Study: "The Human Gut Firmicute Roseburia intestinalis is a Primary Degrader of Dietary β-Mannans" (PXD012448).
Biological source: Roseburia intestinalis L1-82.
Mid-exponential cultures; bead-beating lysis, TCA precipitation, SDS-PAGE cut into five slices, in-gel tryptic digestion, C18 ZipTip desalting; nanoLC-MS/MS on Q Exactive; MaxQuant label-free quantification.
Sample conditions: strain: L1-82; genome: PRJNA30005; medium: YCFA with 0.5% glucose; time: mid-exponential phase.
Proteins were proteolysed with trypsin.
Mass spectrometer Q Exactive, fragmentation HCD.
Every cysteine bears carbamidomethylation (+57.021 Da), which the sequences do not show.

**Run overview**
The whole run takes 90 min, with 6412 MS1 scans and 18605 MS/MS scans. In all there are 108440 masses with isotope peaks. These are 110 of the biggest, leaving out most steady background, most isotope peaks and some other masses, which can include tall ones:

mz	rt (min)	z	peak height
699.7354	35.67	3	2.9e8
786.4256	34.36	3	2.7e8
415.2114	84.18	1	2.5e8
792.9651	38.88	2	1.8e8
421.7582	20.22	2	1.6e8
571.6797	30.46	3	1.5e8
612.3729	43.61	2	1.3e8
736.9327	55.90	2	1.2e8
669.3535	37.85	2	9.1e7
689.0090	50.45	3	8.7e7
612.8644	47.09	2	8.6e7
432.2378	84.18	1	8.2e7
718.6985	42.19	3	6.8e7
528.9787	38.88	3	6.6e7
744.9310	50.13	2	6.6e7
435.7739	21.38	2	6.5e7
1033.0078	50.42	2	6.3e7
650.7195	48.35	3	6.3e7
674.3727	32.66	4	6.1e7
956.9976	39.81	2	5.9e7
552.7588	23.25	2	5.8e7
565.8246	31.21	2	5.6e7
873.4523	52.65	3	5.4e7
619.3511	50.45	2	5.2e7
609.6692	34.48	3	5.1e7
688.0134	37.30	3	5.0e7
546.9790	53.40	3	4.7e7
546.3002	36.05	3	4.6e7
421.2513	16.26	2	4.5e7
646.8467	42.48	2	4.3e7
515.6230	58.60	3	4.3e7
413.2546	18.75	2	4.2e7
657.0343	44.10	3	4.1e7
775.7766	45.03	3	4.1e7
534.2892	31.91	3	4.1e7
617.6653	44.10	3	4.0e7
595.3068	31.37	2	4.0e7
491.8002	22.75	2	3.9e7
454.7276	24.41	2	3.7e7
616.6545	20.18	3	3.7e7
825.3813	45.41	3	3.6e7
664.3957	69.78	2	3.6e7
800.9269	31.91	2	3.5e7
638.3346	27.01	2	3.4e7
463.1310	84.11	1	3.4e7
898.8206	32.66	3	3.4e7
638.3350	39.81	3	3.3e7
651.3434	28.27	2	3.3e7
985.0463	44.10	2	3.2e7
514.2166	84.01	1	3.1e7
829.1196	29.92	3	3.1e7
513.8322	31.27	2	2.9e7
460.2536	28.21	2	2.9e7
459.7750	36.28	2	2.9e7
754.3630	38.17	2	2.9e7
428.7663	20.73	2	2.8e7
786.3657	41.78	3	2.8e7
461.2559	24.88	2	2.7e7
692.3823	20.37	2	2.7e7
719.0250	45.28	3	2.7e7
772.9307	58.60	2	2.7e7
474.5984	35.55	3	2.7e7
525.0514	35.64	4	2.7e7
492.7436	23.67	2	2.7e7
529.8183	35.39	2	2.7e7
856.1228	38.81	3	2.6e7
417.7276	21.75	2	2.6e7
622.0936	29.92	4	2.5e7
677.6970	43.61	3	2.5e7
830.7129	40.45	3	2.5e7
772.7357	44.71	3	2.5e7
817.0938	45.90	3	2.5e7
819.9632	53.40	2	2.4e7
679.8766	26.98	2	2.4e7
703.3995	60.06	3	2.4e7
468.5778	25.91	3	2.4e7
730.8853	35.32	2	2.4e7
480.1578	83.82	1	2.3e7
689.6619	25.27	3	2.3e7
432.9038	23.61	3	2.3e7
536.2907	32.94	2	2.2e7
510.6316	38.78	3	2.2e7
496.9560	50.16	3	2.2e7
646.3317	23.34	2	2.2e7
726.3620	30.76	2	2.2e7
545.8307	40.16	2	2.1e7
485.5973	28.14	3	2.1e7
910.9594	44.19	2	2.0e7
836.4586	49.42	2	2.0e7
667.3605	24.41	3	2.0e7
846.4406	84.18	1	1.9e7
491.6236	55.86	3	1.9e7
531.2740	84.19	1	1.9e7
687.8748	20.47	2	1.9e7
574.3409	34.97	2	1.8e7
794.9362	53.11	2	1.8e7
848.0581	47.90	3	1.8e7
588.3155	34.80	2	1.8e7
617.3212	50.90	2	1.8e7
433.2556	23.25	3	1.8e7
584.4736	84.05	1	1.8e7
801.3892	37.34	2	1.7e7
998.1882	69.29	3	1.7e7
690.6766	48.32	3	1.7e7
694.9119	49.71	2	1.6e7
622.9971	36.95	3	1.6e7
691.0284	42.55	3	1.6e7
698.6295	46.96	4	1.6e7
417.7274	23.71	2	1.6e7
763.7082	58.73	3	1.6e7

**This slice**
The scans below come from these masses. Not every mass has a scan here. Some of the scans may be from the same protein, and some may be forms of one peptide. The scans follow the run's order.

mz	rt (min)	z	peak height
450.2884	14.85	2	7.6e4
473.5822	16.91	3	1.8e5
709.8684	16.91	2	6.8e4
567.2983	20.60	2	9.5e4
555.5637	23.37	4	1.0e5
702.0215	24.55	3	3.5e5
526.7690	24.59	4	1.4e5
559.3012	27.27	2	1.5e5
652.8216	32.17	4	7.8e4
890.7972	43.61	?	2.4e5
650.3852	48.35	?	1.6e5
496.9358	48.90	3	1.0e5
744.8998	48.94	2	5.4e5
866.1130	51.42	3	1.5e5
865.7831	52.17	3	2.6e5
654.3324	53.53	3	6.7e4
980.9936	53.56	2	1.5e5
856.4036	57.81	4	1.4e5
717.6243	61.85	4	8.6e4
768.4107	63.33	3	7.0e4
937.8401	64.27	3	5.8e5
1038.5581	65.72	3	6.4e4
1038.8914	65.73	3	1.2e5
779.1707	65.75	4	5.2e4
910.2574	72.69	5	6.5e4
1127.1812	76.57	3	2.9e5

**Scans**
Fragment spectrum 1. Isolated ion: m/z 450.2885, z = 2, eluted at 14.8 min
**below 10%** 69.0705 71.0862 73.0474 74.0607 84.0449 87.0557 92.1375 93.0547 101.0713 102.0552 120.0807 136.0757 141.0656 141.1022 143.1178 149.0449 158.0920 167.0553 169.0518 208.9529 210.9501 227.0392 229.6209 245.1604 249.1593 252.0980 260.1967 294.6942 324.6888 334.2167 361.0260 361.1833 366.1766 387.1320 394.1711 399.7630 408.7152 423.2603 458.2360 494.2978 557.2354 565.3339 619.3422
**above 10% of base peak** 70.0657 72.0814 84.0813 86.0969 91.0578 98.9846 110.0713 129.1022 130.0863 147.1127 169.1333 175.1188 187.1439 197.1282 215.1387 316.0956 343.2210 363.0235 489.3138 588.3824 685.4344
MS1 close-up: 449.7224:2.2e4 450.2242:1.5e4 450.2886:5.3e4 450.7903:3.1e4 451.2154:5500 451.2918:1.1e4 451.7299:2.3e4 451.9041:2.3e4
Suggested sequence: TLPVSVKR
Confidence: 99%
Source protein: Pyridoxal 5'-phosphate synthase subunit PdxT (pdxT, C7GBJ8)
Interpreted peaks: 70.0657 immonium P, 72.0814 immonium V, 74.0607 a1, 84.0813 immonium K-NH3, 86.0969 immonium L/I, 158.0920 y1-NH3, 175.1188 y1, 187.1439 a2, 197.1282 b2-H2O, 215.1387 b2, 245.1604 y4++, 294.6942 y5++, 334.2167 y6-H2O++, 343.2210 y6++, 399.7630 y7++, 489.3138 y4, 588.3824 y5, 685.4344 y6

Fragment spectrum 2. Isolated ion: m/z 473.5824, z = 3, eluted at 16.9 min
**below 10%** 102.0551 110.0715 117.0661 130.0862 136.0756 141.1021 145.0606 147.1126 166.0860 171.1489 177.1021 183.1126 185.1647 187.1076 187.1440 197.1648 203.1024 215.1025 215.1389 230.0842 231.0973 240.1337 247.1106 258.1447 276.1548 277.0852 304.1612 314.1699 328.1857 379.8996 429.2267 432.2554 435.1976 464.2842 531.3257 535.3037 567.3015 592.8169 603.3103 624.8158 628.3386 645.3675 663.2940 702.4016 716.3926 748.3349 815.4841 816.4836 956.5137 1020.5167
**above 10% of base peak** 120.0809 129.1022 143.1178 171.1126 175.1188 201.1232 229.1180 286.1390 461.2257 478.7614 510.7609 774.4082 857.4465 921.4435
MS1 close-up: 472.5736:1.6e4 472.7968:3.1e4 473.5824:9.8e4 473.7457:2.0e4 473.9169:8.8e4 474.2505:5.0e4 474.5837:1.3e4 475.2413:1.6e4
Suggested sequence: AVDLVM(+15.99)ENVKER
Confidence: 99%
Source protein: Trigger factor (tig, C7GE02)
Interpreted peaks: 102.0551 immonium E, 143.1178 a2, 171.1126 b2, 175.1188 y1, 187.1076 int. VD-CO, 201.1232 int. DL-CO, 215.1025 int. VD, 229.1180 int. DL, 247.1106 int. VM(+15.99), 258.1447 a3, 277.0852 int. M(+15.99)E, 286.1390 b3, 304.1612 y2, 328.1857 int. VDL, 429.2267 y7-CH4SO++, 432.2554 y3, 461.2257 y7++, 478.7614 y8-CH4SO++, 510.7609 y8++, 531.3257 y4, 535.3037 y9-CH4SO++, 567.3015 y9++, 592.8169 y10-CH4SO++, 624.8158 y10++, 628.3386 y5-NH3, 645.3675 y5, 774.4082 y6, 857.4465 y7-CH4SO, 921.4435 y7, 956.5137 y8-CH4SO, 1020.5167 y8

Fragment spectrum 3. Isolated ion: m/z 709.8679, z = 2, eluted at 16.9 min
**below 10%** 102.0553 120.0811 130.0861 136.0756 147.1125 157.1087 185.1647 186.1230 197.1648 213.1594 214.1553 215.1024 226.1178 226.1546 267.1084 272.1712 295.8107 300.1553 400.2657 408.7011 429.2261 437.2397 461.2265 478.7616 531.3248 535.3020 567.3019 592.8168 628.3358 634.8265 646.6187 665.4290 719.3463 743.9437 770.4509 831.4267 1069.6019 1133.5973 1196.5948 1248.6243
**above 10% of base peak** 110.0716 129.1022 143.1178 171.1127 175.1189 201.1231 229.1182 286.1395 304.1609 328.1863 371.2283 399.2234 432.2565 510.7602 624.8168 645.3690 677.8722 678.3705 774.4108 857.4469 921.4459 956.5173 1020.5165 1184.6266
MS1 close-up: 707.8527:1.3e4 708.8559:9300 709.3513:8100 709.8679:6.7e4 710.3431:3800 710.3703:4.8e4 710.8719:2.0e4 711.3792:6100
The same neutral mass as scan 2, in a different charge state and at about the same time. Shared peaks include that scan's y5, y6, y7, y7++, y8, y8++, y9++ and y10++.
Suggested sequence: AVDLVM(+15.99)ENVKER
Confidence: 99%
Source protein: Trigger factor (tig, C7GE02)
Interpreted peaks: 102.0553 immonium E, 143.1178 a2, 157.1087 y1-H2O, 171.1127 b2, 175.1189 y1, 185.1647 int. LV-CO, 201.1231 int. DL-CO, 213.1594 int. LV, 215.1024 int. VD, 229.1182 int. DL, 286.1395 b3, 304.1609 y2, 328.1863 int. VDL, 371.2283 a4, 399.2234 b4, 429.2261 y7-CH4SO++, 432.2565 y3, 461.2265 y7++, 478.7616 y8-CH4SO++, 510.7602 y8++, 531.3248 y4, 535.3020 y9-CH4SO++, 567.3019 y9++, 592.8168 y10-CH4SO++, 624.8168 y10++, 628.3358 y5-NH3, 645.3690 y5, 677.8722 prec-CH4SO++, 678.3705 prec-CH4SO++ 13C, 774.4108 y6, 857.4469 y7-CH4SO, 921.4459 y7, 956.5173 y8-CH4SO, 1020.5165 y8, 1069.6019 y9-CH4SO, 1133.5973 y9, 1184.6266 y10-CH4SO, 1248.6243 y10

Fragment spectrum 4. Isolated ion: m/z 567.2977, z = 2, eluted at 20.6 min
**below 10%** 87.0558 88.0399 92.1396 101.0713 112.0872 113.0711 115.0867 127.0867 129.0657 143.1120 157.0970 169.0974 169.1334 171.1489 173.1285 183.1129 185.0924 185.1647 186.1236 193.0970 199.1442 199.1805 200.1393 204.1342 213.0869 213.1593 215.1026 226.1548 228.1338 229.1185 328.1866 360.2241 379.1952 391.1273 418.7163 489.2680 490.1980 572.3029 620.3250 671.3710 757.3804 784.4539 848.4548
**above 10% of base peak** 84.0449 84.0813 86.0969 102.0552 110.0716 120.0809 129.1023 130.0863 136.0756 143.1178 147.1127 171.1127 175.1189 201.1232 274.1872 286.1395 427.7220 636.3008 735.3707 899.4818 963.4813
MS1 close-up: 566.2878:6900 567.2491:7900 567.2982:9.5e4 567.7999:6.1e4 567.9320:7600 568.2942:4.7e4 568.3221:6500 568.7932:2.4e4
Compared with scan 3, this peptide measures about 285.14 Da lighter. Recurring here: scan 3's b2 and b3. Shifted by that mass: that scan's y3 to 147.1127 (y1 here), y5 to 360.2241 (y3 here), y6 to 489.2680 (y4 here), y7 to 636.3008 (y5 here), y8 to 735.3707 (y6 here).
Suggested sequence: AVDLVM(+15.99)ENVK
Confidence: 99%
Source protein: Trigger factor (tig, C7GE02)
Interpreted peaks: 84.0449 immonium E-H2O, 84.0813 immonium K-NH3, 86.0969 immonium L/I, 87.0558 immonium N, 88.0399 immonium D, 102.0552 immonium E, 129.1023 y1-H2O, 130.0863 y1-NH3, 143.1178 a2, 147.1127 y1, 171.1127 b2, 185.1647 int. LV-CO, 201.1232 int. DL-CO, 213.1593 int. LV, 215.1026 int. VD, 229.1185 int. DL, 286.1395 b3, 328.1866 int. VDL, 360.2241 y3, 391.1273 int. M(+15.99)EN, 489.2680 y4, 490.1980 int. VM(+15.99)EN, 572.3029 y5-CH4SO, 636.3008 y5, 671.3710 y6-CH4SO, 735.3707 y6, 784.4539 y7-CH4SO, 848.4548 y7, 899.4818 y8-CH4SO, 963.4813 y8

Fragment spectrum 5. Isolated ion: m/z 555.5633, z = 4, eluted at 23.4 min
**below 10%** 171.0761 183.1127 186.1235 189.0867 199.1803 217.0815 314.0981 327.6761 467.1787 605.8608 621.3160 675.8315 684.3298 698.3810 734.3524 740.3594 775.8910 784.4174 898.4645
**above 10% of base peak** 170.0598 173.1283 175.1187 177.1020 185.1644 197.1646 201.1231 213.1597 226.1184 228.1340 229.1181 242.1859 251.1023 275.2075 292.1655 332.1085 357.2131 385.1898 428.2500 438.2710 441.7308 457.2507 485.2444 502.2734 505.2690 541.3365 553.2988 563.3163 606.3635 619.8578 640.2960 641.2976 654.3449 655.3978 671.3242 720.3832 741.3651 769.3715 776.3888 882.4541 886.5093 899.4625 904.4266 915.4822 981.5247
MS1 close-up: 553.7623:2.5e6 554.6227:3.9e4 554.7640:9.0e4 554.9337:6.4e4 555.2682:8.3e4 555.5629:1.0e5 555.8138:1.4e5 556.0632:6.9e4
Suggested sequence: unidentified

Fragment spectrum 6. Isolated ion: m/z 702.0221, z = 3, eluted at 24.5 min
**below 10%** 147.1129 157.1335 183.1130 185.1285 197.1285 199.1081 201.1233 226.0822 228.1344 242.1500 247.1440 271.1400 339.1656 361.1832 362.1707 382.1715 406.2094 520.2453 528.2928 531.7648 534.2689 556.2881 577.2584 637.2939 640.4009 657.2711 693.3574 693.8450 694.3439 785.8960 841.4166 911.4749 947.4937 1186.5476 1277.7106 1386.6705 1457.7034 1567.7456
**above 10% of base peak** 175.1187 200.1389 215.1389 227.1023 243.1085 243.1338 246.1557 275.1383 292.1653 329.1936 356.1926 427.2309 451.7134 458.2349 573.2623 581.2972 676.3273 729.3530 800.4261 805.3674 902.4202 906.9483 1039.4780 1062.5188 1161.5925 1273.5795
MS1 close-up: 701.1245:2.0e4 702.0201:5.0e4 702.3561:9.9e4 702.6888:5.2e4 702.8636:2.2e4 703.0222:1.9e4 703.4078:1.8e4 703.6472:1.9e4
Suggested sequence: YKNQLALSFHPEVSEDAR
Confidence: 99%
Source protein: Pyridoxal 5'-phosphate synthase subunit PdxT (pdxT, C7GBJ8)
Interpreted peaks: 157.1335 int. LA-CO, 175.1187 y1, 183.1130 int. LS-H2O, 185.1285 int. LA, 199.1081 int. PE-CO, 201.1233 int. LS, 227.1023 int. PE, 242.1500 int. QL, 243.1085 int. NQ, 246.1557 y2, 275.1383 b2-NH3, 292.1653 b2, 356.1926 int. NQL, 361.1832 y3, 406.2094 b3, 427.2309 int. NQLA, 451.7134 y8++, 520.2453 y9++, 534.2689 b4, 577.2584 y5, 637.2939 y11++, 657.2711 int. PEVSED, 676.3273 y6, 729.3530 y13++, 785.8960 y14++, 805.3674 y7, 841.4166 y15-NH3++, 902.4202 y8, 906.9483 y16++, 1039.4780 y9, 1186.5476 y10, 1273.5795 y11, 1386.6705 y12, 1457.7034 y13

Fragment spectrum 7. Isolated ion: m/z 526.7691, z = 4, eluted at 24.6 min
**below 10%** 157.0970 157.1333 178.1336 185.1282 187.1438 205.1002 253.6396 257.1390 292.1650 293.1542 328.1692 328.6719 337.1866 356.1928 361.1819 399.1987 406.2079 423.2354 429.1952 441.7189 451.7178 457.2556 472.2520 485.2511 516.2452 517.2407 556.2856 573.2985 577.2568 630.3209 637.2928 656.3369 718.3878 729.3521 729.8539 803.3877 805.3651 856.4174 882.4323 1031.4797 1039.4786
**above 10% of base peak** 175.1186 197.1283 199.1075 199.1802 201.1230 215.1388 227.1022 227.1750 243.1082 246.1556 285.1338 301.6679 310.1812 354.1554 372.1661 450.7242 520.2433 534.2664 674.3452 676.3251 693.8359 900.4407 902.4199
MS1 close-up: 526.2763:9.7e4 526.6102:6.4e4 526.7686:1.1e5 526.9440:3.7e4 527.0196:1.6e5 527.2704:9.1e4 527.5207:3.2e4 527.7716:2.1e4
The same neutral mass as scan 6, at another charge and at about the same time. The peaks in common include scan 6's y6, y7, y8, y8++, y9, y9++, y11++ and y13++.
Suggested sequence: YKNQLALSFHPEVSEDAR
Confidence: 99%
Source protein: Pyridoxal 5'-phosphate synthase subunit PdxT (pdxT, C7GBJ8)
Interpreted peaks: 175.1186 y1, 246.1556 y2, 292.1650 b2, 354.1554 int. SFH-H2O, 356.1928 int. NQL, 361.1819 y3, 372.1661 int. SFH, 406.2079 b3, 451.7178 y8++, 485.2511 int. LSFH, 517.2407 b4-NH3, 520.2433 y9++, 534.2664 b4, 577.2568 y5, 630.3209 b5-NH3, 637.2928 y11++, 676.3251 y6, 693.8359 y12++, 718.3878 b6, 729.3521 y13++, 729.8539 y13++ 13C, 805.3651 y7, 902.4199 y8, 1039.4786 y9

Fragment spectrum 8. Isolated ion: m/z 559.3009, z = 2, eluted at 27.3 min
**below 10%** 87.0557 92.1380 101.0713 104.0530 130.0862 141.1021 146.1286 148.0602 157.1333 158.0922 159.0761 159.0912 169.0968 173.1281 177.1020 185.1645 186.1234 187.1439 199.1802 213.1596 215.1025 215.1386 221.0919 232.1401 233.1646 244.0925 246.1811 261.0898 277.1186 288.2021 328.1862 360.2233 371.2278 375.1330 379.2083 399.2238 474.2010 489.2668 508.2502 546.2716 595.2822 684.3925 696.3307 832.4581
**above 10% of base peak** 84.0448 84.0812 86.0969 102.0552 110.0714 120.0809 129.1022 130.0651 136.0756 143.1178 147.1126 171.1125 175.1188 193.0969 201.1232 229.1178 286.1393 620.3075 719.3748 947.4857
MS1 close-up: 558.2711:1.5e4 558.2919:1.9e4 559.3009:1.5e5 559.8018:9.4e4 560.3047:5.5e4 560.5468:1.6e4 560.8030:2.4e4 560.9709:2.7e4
Compared with scan 4, this peptide measures about 15.99 Da lighter. The peaks in common include scan 4's b2, b3, y1, y3 and y4. Moved by the same mass: that scan's y5 to 620.3075, y6 to 719.3748, y7 to 832.4581, y8 to 947.4857.
Suggested sequence: AVDLVMENVK
Confidence: 99%
Source protein: Trigger factor (tig, C7GE02)
Interpreted peaks: 84.0448 immonium E-H2O, 84.0812 immonium K-NH3, 86.0969 immonium L/I, 87.0557 immonium N, 102.0552 immonium E, 104.0530 immonium M, 129.1022 y1-H2O, 130.0862 y1-NH3, 143.1178 a2, 147.1126 y1, 171.1125 b2, 185.1645 int. LV-CO, 201.1232 int. DL-CO, 213.1596 int. LV, 215.1025 int. VD, 229.1178 int. DL, 244.0925 int. EN, 246.1811 y2, 261.0898 int. ME, 286.1393 b3, 328.1862 int. VDL, 360.2233 y3, 371.2278 a4, 375.1330 int. MEN, 399.2238 b4, 474.2010 int. VMEN, 489.2668 y4, 620.3075 y5, 719.3748 y6, 832.4581 y7, 947.4857 y8

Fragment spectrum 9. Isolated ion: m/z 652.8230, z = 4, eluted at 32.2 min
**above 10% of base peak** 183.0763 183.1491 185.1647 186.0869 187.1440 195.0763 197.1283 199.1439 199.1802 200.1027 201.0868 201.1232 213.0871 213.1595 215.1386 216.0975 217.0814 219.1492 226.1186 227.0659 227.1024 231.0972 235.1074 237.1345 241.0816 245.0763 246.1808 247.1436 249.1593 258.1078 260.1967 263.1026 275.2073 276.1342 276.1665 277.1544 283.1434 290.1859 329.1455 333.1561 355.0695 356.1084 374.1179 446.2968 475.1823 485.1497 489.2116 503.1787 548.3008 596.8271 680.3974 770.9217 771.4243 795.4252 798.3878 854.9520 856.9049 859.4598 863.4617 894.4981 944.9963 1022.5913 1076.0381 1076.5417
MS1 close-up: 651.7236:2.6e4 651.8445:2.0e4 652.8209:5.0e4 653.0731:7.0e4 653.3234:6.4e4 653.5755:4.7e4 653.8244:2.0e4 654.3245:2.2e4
Suggested sequence: AQEEDFYGQFENKKVDSFTVVK
Confidence: 99%
Source protein: Ion-translocating oxidoreductase complex subunit G (rnfG, C7GDH3)
Interpreted peaks: 183.0763 b2-NH3, 200.1027 b2, 215.1386 y4-NH3++, 246.1808 y2, 329.1455 b3, 333.1561 int. GQF, 356.1084 int. EED-H2O, 374.1179 int. EED, 446.2968 y4, 680.3974 y6, 770.9217 y13++, 771.4243 y13++ 13C, 795.4252 y7, 854.9520 y15-NH3++, 863.4617 y15++, 894.4981 y8, 944.9963 y16++, 1022.5913 y9, 1076.0381 y18++, 1076.5417 y18++ 13C

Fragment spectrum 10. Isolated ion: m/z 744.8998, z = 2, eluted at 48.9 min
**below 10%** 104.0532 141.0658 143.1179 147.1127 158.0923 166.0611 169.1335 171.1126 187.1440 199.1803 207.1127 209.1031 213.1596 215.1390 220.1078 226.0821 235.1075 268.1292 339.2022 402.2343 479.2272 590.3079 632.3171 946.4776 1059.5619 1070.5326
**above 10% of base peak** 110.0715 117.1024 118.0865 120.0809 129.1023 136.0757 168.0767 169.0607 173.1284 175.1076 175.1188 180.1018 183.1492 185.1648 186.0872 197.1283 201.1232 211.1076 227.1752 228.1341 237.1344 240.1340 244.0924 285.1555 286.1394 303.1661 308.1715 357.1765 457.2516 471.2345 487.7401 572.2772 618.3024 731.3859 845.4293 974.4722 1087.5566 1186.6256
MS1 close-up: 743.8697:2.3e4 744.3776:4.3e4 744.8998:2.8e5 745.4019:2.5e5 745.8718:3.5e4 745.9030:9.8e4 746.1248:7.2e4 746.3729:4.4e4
Suggested sequence: VHAYFLNEIVQGV
Confidence: 99%
Source protein: Pyridoxal 5'-phosphate synthase subunit PdxT (pdxT, C7GBJ8)
Interpreted peaks: 110.0715 immonium H, 118.0865 y1, 120.0809 immonium F, 136.0757 immonium Y, 158.0923 int. QG-CO, 175.1076 y2, 185.1648 int. IV-CO, 186.0872 int. QG, 207.1127 int. AY-CO, 209.1031 int. HA, 213.1596 int. IV, 226.0821 int. NE-H2O, 228.1341 int. LN, 235.1075 int. AY, 237.1344 b2, 244.0924 int. NE, 285.1555 y3-H2O, 286.1394 y3-NH3, 303.1661 y3, 308.1715 b3, 357.1765 int. LNE, 402.2343 y4, 471.2345 b4, 479.2272 b8-NH3++, 487.7401 b8++, 590.3079 a5, 618.3024 b5, 731.3859 b6, 845.4293 b7, 946.4776 a8, 974.4722 b8, 1059.5619 a9, 1070.5326 b9-NH3, 1087.5566 b9, 1186.6256 b10

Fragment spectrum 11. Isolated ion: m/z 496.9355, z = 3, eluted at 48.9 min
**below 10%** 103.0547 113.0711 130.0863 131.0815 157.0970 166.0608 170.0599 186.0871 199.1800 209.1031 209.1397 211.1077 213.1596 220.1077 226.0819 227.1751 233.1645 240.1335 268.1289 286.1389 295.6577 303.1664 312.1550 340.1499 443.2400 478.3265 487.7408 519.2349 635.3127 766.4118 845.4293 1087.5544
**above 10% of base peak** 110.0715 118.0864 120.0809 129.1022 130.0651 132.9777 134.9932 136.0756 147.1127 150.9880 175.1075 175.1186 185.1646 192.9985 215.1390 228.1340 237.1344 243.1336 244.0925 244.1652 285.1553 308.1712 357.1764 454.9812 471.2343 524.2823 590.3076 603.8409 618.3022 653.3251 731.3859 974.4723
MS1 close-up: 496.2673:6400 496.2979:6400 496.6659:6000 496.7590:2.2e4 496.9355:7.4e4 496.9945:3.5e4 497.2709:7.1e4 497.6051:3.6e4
The same neutral mass as scan 10, at another charge and at about the same time. Recurring here: that scan's b6, b7, b8, b8++, b9, y1, y2 and y3.
Suggested sequence: VHAYFLNEIVQGV
Confidence: 99%
Source protein: Pyridoxal 5'-phosphate synthase subunit PdxT (pdxT, C7GBJ8)
Interpreted peaks: 110.0715 immonium H, 118.0864 y1, 120.0809 immonium F, 136.0756 immonium Y, 157.0970 y2-H2O, 175.1075 y2, 185.1646 int. IV-CO, 186.0871 int. QG, 209.1031 int. HA, 209.1397 a2, 213.1596 int. IV, 215.1390 int. EI-CO, 226.0819 int. NE-H2O, 228.1340 int. LN, 237.1344 b2, 243.1336 int. EI, 244.0925 int. NE, 285.1553 y3-H2O, 286.1389 y3-NH3, 303.1664 y3, 308.1712 b3, 357.1764 int. LNE, 443.2400 a4, 471.2343 b4, 487.7408 b8++, 519.2349 int. HAYF, 590.3076 a5, 618.3022 b5, 731.3859 b6, 845.4293 b7, 974.4723 b8, 1087.5544 b9

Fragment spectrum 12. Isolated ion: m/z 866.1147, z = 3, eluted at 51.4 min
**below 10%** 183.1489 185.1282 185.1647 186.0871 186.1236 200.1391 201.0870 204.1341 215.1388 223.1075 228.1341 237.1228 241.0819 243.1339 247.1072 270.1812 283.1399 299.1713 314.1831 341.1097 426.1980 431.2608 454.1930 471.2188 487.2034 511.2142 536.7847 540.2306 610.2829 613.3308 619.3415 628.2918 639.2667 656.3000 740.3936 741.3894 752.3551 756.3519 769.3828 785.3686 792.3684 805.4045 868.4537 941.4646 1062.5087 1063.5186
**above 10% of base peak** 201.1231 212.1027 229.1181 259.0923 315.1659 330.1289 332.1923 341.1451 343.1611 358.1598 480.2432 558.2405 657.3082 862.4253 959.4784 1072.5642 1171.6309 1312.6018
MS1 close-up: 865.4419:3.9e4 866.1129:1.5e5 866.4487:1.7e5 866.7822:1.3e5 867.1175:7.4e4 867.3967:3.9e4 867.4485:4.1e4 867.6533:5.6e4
Suggested sequence: DLEEAVQN(+0.98)GGLQGIVLPGGESTVQGK
Confidence: 75%
Next best: DLEEAVQNGGLQ(+0.98)GIVLPGGESTVQGK (confidence 10%); DLEEAVQNGGLQGIVLPGGESTVQGK picked at isotope +1 (confidence 5%)
Source protein: Pyridoxal 5'-phosphate synthase subunit PdxT (pdxT, C7GBJ8)
Interpreted peaks (top candidate): 186.0871 int. QG, 186.1236 y2-H2O, 200.1391 int. VQ-CO, 201.0870 int. EA, 201.1231 a2, 204.1341 y2, 212.1027 int. PGG, 215.1388 int. LE-CO, 228.1341 int. VQ, 229.1181 b2, 241.0819 int. EE-H2O, 243.1339 int. LE, 259.0923 int. EE, 270.1812 int. GIV, 299.1713 int. AVQ, 314.1831 y3-H2O, 315.1659 y3-NH3, 330.1289 int. EEA, 332.1923 y3, 341.1451 int. PGGE, 343.1611 int. VQN(+0.98), 358.1598 b3, 431.2608 y4, 480.2432 y10++, 487.2034 b4, 536.7847 y11++, 540.2306 b5-H2O, 558.2405 b5, 619.3415 y6, 657.3082 b6, 785.3686 b7, 805.4045 y8, 862.4253 y9, 941.4646 y10-H2O, 959.4784 y10, 1072.5642 y11, 1171.6309 y12, 1312.6018 b13

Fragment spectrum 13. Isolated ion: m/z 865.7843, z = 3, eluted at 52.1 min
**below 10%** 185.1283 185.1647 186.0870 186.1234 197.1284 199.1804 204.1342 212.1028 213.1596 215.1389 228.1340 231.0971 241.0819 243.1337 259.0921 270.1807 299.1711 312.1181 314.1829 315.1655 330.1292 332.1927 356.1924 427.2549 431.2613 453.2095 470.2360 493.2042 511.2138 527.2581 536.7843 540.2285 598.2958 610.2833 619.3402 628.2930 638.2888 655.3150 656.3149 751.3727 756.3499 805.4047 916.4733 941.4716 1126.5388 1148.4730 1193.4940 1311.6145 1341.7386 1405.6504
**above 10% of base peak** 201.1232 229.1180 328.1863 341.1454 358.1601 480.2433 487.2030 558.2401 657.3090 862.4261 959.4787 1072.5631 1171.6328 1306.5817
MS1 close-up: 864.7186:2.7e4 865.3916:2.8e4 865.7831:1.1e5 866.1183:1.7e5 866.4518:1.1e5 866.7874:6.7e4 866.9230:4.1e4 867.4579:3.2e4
Suggested sequence: DLEEAVQNGGLQGIVLPGGESTVQGK
Confidence: 99%
Source protein: Pyridoxal 5'-phosphate synthase subunit PdxT (pdxT, C7GBJ8)
Interpreted peaks: 185.1647 int. IV-CO, 186.0870 int. QG, 186.1234 y2-H2O, 201.1232 a2, 204.1342 y2, 212.1028 int. PGG, 213.1596 int. IV, 215.1389 int. LE-CO, 228.1340 int. VQ, 229.1180 b2, 231.0971 int. EE-CO, 241.0819 int. EE-H2O, 243.1337 int. LE, 259.0921 int. EE, 270.1807 int. GIV, 299.1711 int. AVQ, 312.1181 int. EEA-H2O, 314.1829 y3-H2O, 315.1655 y3-NH3, 330.1292 int. EEA, 332.1927 y3, 341.1454 int. PGGE, 356.1924 int. GGLQ, 358.1601 b3, 431.2613 y4, 480.2433 y10++, 487.2030 b4, 536.7843 y11++, 540.2285 b5-H2O, 558.2401 b5, 619.3402 y6, 657.3090 b6, 805.4047 y8, 862.4261 y9, 941.4716 y10-H2O, 959.4787 y10, 1072.5631 y11, 1126.5388 b11, 1171.6328 y12, 1311.6145 b13, 1341.7386 y14

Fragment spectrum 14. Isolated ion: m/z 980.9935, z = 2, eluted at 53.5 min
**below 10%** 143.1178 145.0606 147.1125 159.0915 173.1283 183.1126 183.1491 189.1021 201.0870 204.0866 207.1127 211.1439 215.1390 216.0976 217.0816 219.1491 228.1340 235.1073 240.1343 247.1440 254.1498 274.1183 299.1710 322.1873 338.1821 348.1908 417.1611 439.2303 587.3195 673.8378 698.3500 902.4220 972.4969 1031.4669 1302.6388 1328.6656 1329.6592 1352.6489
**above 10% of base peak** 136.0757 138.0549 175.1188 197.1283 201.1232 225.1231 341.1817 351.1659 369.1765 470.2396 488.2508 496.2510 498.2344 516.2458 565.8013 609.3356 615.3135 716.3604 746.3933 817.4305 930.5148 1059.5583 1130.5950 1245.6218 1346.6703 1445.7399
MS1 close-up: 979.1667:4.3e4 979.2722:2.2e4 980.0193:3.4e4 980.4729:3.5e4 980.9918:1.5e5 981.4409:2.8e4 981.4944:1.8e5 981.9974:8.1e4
Suggested sequence: (-17.03)-QLGSFVTDAEIAHIGTYR
Confidence: 99%
Source protein: Pyridoxal 5'-phosphate synthase subunit PdxT (pdxT, C7GBJ8)
Interpreted peaks: 136.0757 immonium Y, 145.0606 int. GS, 173.1283 int. VT-CO, 175.1188 y1, 183.1126 int. VT-H2O, 197.1283 a2, 201.0870 int. AE, 201.1232 int. VT, 207.1127 b2-H2O, 217.0816 int. TD, 219.1491 int. FV-CO, 225.1231 b2, 235.1073 int. SF, 247.1440 int. FV, 254.1498 a3, 322.1873 int. IAH, 338.1821 y2, 341.1817 a4, 348.1908 int. FVT, 351.1659 b4-H2O, 369.1765 b4, 417.1611 int. TDAE, 439.2303 y3, 488.2508 a5, 496.2510 y4, 498.2344 b5-H2O, 516.2458 b5, 565.8013 y10++, 587.3195 a6, 609.3356 y5, 615.3135 b6, 673.8378 y12++, 698.3500 b7-H2O, 716.3604 b7, 746.3933 y6, 817.4305 y7, 902.4220 b9, 930.5148 y8, 1031.4669 b10, 1059.5583 y9, 1130.5950 y10, 1245.6218 y11, 1328.6656 y12-H2O, 1329.6592 y12-H2O 13C, 1346.6703 y12, 1352.6489 b13, 1445.7399 y13

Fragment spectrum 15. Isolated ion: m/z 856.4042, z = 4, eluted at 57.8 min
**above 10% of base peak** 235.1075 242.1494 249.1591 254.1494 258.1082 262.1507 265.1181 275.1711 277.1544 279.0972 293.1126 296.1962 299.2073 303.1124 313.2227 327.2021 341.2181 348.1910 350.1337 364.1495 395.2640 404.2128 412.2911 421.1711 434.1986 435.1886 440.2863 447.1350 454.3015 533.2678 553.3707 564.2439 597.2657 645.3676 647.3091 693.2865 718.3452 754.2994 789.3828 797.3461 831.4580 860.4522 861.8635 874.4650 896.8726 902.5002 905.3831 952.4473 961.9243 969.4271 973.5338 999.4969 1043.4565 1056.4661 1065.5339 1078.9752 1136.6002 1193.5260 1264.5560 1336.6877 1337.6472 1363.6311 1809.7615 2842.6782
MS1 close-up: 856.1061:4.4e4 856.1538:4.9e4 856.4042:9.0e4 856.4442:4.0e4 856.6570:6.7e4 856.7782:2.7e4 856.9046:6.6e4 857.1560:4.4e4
Suggested sequence: unknown

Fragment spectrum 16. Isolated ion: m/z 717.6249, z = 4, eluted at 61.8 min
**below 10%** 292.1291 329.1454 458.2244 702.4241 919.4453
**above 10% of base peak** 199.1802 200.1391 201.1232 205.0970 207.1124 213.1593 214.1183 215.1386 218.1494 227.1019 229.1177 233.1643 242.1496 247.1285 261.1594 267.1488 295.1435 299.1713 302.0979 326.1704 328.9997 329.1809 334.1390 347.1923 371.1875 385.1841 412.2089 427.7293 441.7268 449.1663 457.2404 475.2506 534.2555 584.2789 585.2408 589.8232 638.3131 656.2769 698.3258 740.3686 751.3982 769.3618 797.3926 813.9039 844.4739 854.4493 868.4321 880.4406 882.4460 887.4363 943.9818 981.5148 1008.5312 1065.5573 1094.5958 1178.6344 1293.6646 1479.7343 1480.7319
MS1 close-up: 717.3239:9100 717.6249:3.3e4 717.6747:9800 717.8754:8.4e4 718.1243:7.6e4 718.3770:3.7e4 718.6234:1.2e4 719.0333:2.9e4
Suggested sequence: LADFHNALVLFFGEDIGKELYQEAK
Confidence: 99%
Source protein: PIN-like domain-containing protein (RIL182_03097, C7GEY9)
Interpreted peaks: 200.1391 y2-H2O, 201.1232 y2-NH3, 205.0970 int. FG, 213.1593 int. LV, 218.1494 y2, 229.1177 int. DI, 233.1643 int. LF-CO, 261.1594 int. LF, 267.1488 int. FF-CO, 292.1291 int. YQ, 295.1435 int. FF, 299.1713 int. NAL, 302.0979 int. GED, 329.1454 int. QEA, 329.1809 y3-H2O, 334.1390 int. ADF, 347.1923 y3, 385.1841 b7++, 441.7268 b8++, 449.1663 int. FGED, 457.2404 y4-H2O, 458.2244 y4-NH3, 475.2506 y4, 534.2555 int. ELYQ, 584.2789 b5, 589.8232 y10++, 638.3131 y5, 698.3258 b6, 740.3686 y13++, 751.3982 y6, 769.3618 b7, 813.9039 y14++, 854.4493 a8, 880.4406 y7, 882.4460 b8, 887.4363 y15++, 943.9818 y16++, 981.5148 b9, 1008.5312 y8, 1065.5573 y9, 1094.5958 b10, 1178.6344 y10, 1293.6646 y11, 1479.7343 y13, 1480.7319 y13 13C

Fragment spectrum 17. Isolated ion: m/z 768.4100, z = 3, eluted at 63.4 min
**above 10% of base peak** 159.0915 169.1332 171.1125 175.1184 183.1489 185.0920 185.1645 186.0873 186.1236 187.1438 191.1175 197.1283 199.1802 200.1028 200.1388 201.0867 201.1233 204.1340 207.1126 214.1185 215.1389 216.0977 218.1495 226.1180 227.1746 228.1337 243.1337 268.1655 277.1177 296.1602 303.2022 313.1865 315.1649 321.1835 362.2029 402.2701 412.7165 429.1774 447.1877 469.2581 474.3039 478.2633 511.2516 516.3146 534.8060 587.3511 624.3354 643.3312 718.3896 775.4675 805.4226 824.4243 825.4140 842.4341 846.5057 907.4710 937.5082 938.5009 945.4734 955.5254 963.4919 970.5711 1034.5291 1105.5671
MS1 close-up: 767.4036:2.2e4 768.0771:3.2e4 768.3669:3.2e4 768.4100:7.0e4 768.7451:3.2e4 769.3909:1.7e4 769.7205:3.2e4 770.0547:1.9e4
Suggested sequence: no confident match

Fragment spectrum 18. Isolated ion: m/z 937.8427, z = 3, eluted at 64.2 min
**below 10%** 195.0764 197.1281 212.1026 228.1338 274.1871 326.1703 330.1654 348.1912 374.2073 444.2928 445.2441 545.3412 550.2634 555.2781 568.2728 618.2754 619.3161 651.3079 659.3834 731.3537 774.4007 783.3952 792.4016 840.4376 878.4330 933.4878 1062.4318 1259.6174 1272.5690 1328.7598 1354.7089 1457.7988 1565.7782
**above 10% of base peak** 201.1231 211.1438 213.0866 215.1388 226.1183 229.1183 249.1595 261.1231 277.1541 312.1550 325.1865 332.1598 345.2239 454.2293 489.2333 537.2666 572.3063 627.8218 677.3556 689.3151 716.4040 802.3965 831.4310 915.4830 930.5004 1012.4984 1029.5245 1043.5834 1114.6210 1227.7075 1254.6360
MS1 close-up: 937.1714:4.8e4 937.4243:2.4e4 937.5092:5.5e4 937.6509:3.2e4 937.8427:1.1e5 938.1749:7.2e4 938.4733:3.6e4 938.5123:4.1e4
Suggested sequence: APYIDEILNPQVETLAIVDGNTVAVR picked at isotope +1
Confidence: 90%
Source protein: Pyridoxal 5'-phosphate synthase subunit PdxT (pdxT, C7GBJ8)
Interpreted peaks: 197.1281 int. TL-H2O, 201.1231 int. TV, 212.1026 int. NP, 215.1388 int. TL, 226.1183 int. PQ, 228.1338 int. LN, 229.1183 int. ID, 249.1595 int. YI-CO, 261.1231 int. PY, 274.1871 y2, 277.1541 int. YI, 312.1550 int. VET-H2O, 325.1865 int. LNP, 330.1654 int. VET, 332.1598 b3, 345.2239 y3, 374.2073 int. PYI, 444.2928 y4, 445.2441 b4, 454.2293 int. PQVE, 489.2333 int. PYID, 545.3412 y5, 555.2781 int. PQVET, 618.2754 int. PYIDE, 659.3834 y6, 689.3151 b6, 716.4040 y7, 774.4007 a7, 802.3965 b7, 831.4310 y8, 915.4830 b8, 930.5004 y9, 1012.4984 b9-NH3, 1029.5245 b9, 1043.5834 y10, 1114.6210 y11, 1227.7075 y12, 1254.6360 b11, 1328.7598 y13, 1457.7988 y14, 1565.7782 b14-H2O

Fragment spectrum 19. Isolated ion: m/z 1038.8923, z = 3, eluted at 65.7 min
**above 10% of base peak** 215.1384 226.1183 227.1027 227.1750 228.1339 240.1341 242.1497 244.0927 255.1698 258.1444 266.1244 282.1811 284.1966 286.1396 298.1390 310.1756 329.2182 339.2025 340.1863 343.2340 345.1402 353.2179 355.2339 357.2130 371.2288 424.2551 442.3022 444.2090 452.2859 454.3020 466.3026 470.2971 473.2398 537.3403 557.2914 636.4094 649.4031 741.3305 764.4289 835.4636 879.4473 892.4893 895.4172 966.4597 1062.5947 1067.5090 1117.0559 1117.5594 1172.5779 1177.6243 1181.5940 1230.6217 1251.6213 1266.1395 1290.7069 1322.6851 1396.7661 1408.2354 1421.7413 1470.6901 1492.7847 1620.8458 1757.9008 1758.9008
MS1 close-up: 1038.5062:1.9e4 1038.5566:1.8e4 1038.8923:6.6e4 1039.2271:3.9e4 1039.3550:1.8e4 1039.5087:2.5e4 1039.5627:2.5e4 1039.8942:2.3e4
Suggested sequence: VSIGILAVQGAFAEHQAMLDGLGADTFLIR picked at isotope +1
Confidence: 99%
Source protein: Pyridoxal 5'-phosphate synthase subunit PdxT (pdxT, C7GBJ8)
Interpreted peaks: 227.1750 int. IL, 228.1339 int. VQ, 240.1341 int. SIG-H2O, 242.1497 int. LGA, 244.0927 int. GAD, 258.1444 int. SIG, 266.1244 int. HQ, 282.1811 b3-H2O, 284.1966 int. IGI, 286.1396 int. LDG, 329.2182 a4, 339.2025 b4-H2O, 345.1402 int. GADT, 355.2339 int. GILA, 357.2130 b4, 371.2288 int. SIGI, 442.3022 a5, 452.2859 b5-H2O, 470.2971 b5, 636.4094 b7-H2O, 649.4031 y5, 764.4289 y6, 835.4636 y7, 879.4473 y16++, 892.4893 y8, 1062.5947 y10, 1117.0559 y21++, 1117.5594 y21++ 13C, 1172.5779 y22-NH3++, 1177.6243 y11, 1230.6217 y23++, 1266.1395 y24++, 1290.7069 y12, 1322.6851 y25++, 1421.7413 y13, 1492.7847 y14, 1620.8458 y15, 1757.9008 y16, 1758.9008 y16 13C

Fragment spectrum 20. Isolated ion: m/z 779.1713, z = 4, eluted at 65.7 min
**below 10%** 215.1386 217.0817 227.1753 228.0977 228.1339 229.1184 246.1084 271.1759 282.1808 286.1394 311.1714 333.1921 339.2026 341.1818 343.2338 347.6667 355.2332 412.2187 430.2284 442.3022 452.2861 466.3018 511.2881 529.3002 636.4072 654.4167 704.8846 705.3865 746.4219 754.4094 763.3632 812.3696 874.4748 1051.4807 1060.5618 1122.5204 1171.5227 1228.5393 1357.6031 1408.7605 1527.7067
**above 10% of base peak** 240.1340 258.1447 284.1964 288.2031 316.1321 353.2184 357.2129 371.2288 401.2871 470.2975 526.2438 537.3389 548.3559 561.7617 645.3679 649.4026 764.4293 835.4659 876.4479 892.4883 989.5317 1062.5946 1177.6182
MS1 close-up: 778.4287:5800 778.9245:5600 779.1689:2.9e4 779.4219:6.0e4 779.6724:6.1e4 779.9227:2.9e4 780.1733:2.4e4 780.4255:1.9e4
Suggested sequence: VSIGILAVQGAFAEHQAMLDGLGADTFLIR
Confidence: 90%
Source protein: Pyridoxal 5'-phosphate synthase subunit PdxT (pdxT, C7GBJ8)
Interpreted peaks: 217.0817 int. DT, 227.1753 int. IL, 228.1339 int. VQ, 229.1184 int. LD, 240.1340 int. SIG-H2O, 258.1447 int. SIG, 271.1759 y2-NH3, 282.1808 b3-H2O, 284.1964 int. IGI, 286.1394 int. LDG, 288.2031 y2, 339.2026 b4-H2O, 355.2332 int. GILA, 357.2129 b4, 371.2288 int. SIGI, 401.2871 y3, 442.3022 a5, 452.2861 b5-H2O, 470.2975 b5, 548.3559 y4, 636.4072 b7-H2O, 649.4026 y5, 654.4167 b7, 746.4219 y6-H2O, 764.4293 y6, 835.4659 y7, 874.4748 y8-H2O, 892.4883 y8, 1062.5946 y10, 1177.6182 y11

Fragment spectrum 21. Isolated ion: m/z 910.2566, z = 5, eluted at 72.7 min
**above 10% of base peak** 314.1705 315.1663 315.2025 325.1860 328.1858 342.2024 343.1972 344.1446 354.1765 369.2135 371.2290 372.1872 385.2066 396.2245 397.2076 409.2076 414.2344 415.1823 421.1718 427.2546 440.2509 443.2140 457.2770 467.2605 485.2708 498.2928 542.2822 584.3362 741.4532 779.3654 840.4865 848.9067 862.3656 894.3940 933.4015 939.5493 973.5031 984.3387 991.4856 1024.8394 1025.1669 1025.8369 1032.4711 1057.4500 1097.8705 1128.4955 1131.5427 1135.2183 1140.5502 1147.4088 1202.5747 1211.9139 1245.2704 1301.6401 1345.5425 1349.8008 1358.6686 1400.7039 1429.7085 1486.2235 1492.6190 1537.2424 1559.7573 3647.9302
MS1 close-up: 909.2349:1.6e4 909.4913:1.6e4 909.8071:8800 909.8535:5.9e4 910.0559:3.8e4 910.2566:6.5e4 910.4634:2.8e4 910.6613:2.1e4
Suggested sequence: none found

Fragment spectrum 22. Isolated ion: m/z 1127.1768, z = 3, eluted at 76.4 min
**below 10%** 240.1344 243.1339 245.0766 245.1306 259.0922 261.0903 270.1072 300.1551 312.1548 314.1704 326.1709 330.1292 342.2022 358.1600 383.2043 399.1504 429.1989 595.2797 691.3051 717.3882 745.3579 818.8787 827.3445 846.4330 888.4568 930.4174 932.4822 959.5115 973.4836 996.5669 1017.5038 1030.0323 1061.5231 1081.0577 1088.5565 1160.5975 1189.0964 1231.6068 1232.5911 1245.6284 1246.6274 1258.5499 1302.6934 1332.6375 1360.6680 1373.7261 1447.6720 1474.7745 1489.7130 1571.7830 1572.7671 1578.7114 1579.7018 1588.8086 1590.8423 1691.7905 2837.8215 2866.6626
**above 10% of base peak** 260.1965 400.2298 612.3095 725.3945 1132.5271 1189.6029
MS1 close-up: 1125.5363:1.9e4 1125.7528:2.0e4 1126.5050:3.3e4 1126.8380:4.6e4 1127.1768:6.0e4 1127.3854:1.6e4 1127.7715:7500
Suggested sequence: unidentified

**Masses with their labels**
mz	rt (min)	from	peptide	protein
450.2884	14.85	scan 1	TLPVSVKR	pdxT
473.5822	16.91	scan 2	AVDLVM(+15.99)ENVKER	tig
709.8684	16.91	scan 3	AVDLVM(+15.99)ENVKER	tig
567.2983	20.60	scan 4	AVDLVM(+15.99)ENVK	tig
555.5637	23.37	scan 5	unknown	-
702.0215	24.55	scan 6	YKNQLALSFHPEVSEDAR	pdxT
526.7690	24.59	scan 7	YKNQLALSFHPEVSEDAR	pdxT
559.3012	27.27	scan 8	AVDLVMENVK	tig
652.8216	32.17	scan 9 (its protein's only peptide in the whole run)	AQEEDFYGQFENKKVDSFTVVK	rnfG (rests on one peptide)
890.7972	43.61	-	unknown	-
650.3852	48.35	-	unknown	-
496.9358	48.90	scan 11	VHAYFLNEIVQGV	pdxT
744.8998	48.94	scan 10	VHAYFLNEIVQGV	pdxT
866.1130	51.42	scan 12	DLEEAVQN(+0.98)GGLQGIVLPGGESTVQGK (modification uncertain)	pdxT
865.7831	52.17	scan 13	DLEEAVQNGGLQGIVLPGGESTVQGK	pdxT
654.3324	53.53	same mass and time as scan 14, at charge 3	(-17.03)-QLGSFVTDAEIAHIGTYR	pdxT
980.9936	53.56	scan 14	(-17.03)-QLGSFVTDAEIAHIGTYR	pdxT
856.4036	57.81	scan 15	unknown	-
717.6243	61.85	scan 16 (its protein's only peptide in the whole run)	LADFHNALVLFFGEDIGKELYQEAK	PIN-like domain-containing protein (C7GEY9) (rests on one peptide)
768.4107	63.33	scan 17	unknown	-
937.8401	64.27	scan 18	APYIDEILNPQVETLAIVDGNTVAVR picked at isotope +1	pdxT
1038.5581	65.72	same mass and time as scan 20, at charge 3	VSIGILAVQGAFAEHQAMLDGLGADTFLIR	pdxT
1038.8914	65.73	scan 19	VSIGILAVQGAFAEHQAMLDGLGADTFLIR picked at isotope +1	pdxT
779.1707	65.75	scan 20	VSIGILAVQGAFAEHQAMLDGLGADTFLIR	pdxT
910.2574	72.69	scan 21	unknown	-
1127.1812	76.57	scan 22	unknown	-

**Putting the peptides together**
- Scans 1, 6, 7, 10, 11, 12, 13, 14, 18, 19 and 20: 7 peptides of Pyridoxal 5'-phosphate synthase subunit PdxT (pdxT, C7GBJ8). These scans cover residues 38-67, 71-96, 141-148, 154-171 and 177-233 of its 233 residues.
- Scans 2, 3, 4 and 8: 2 peptides of Trigger factor (tig, C7GE02). These scans cover residues 417-428 of its 447 residues.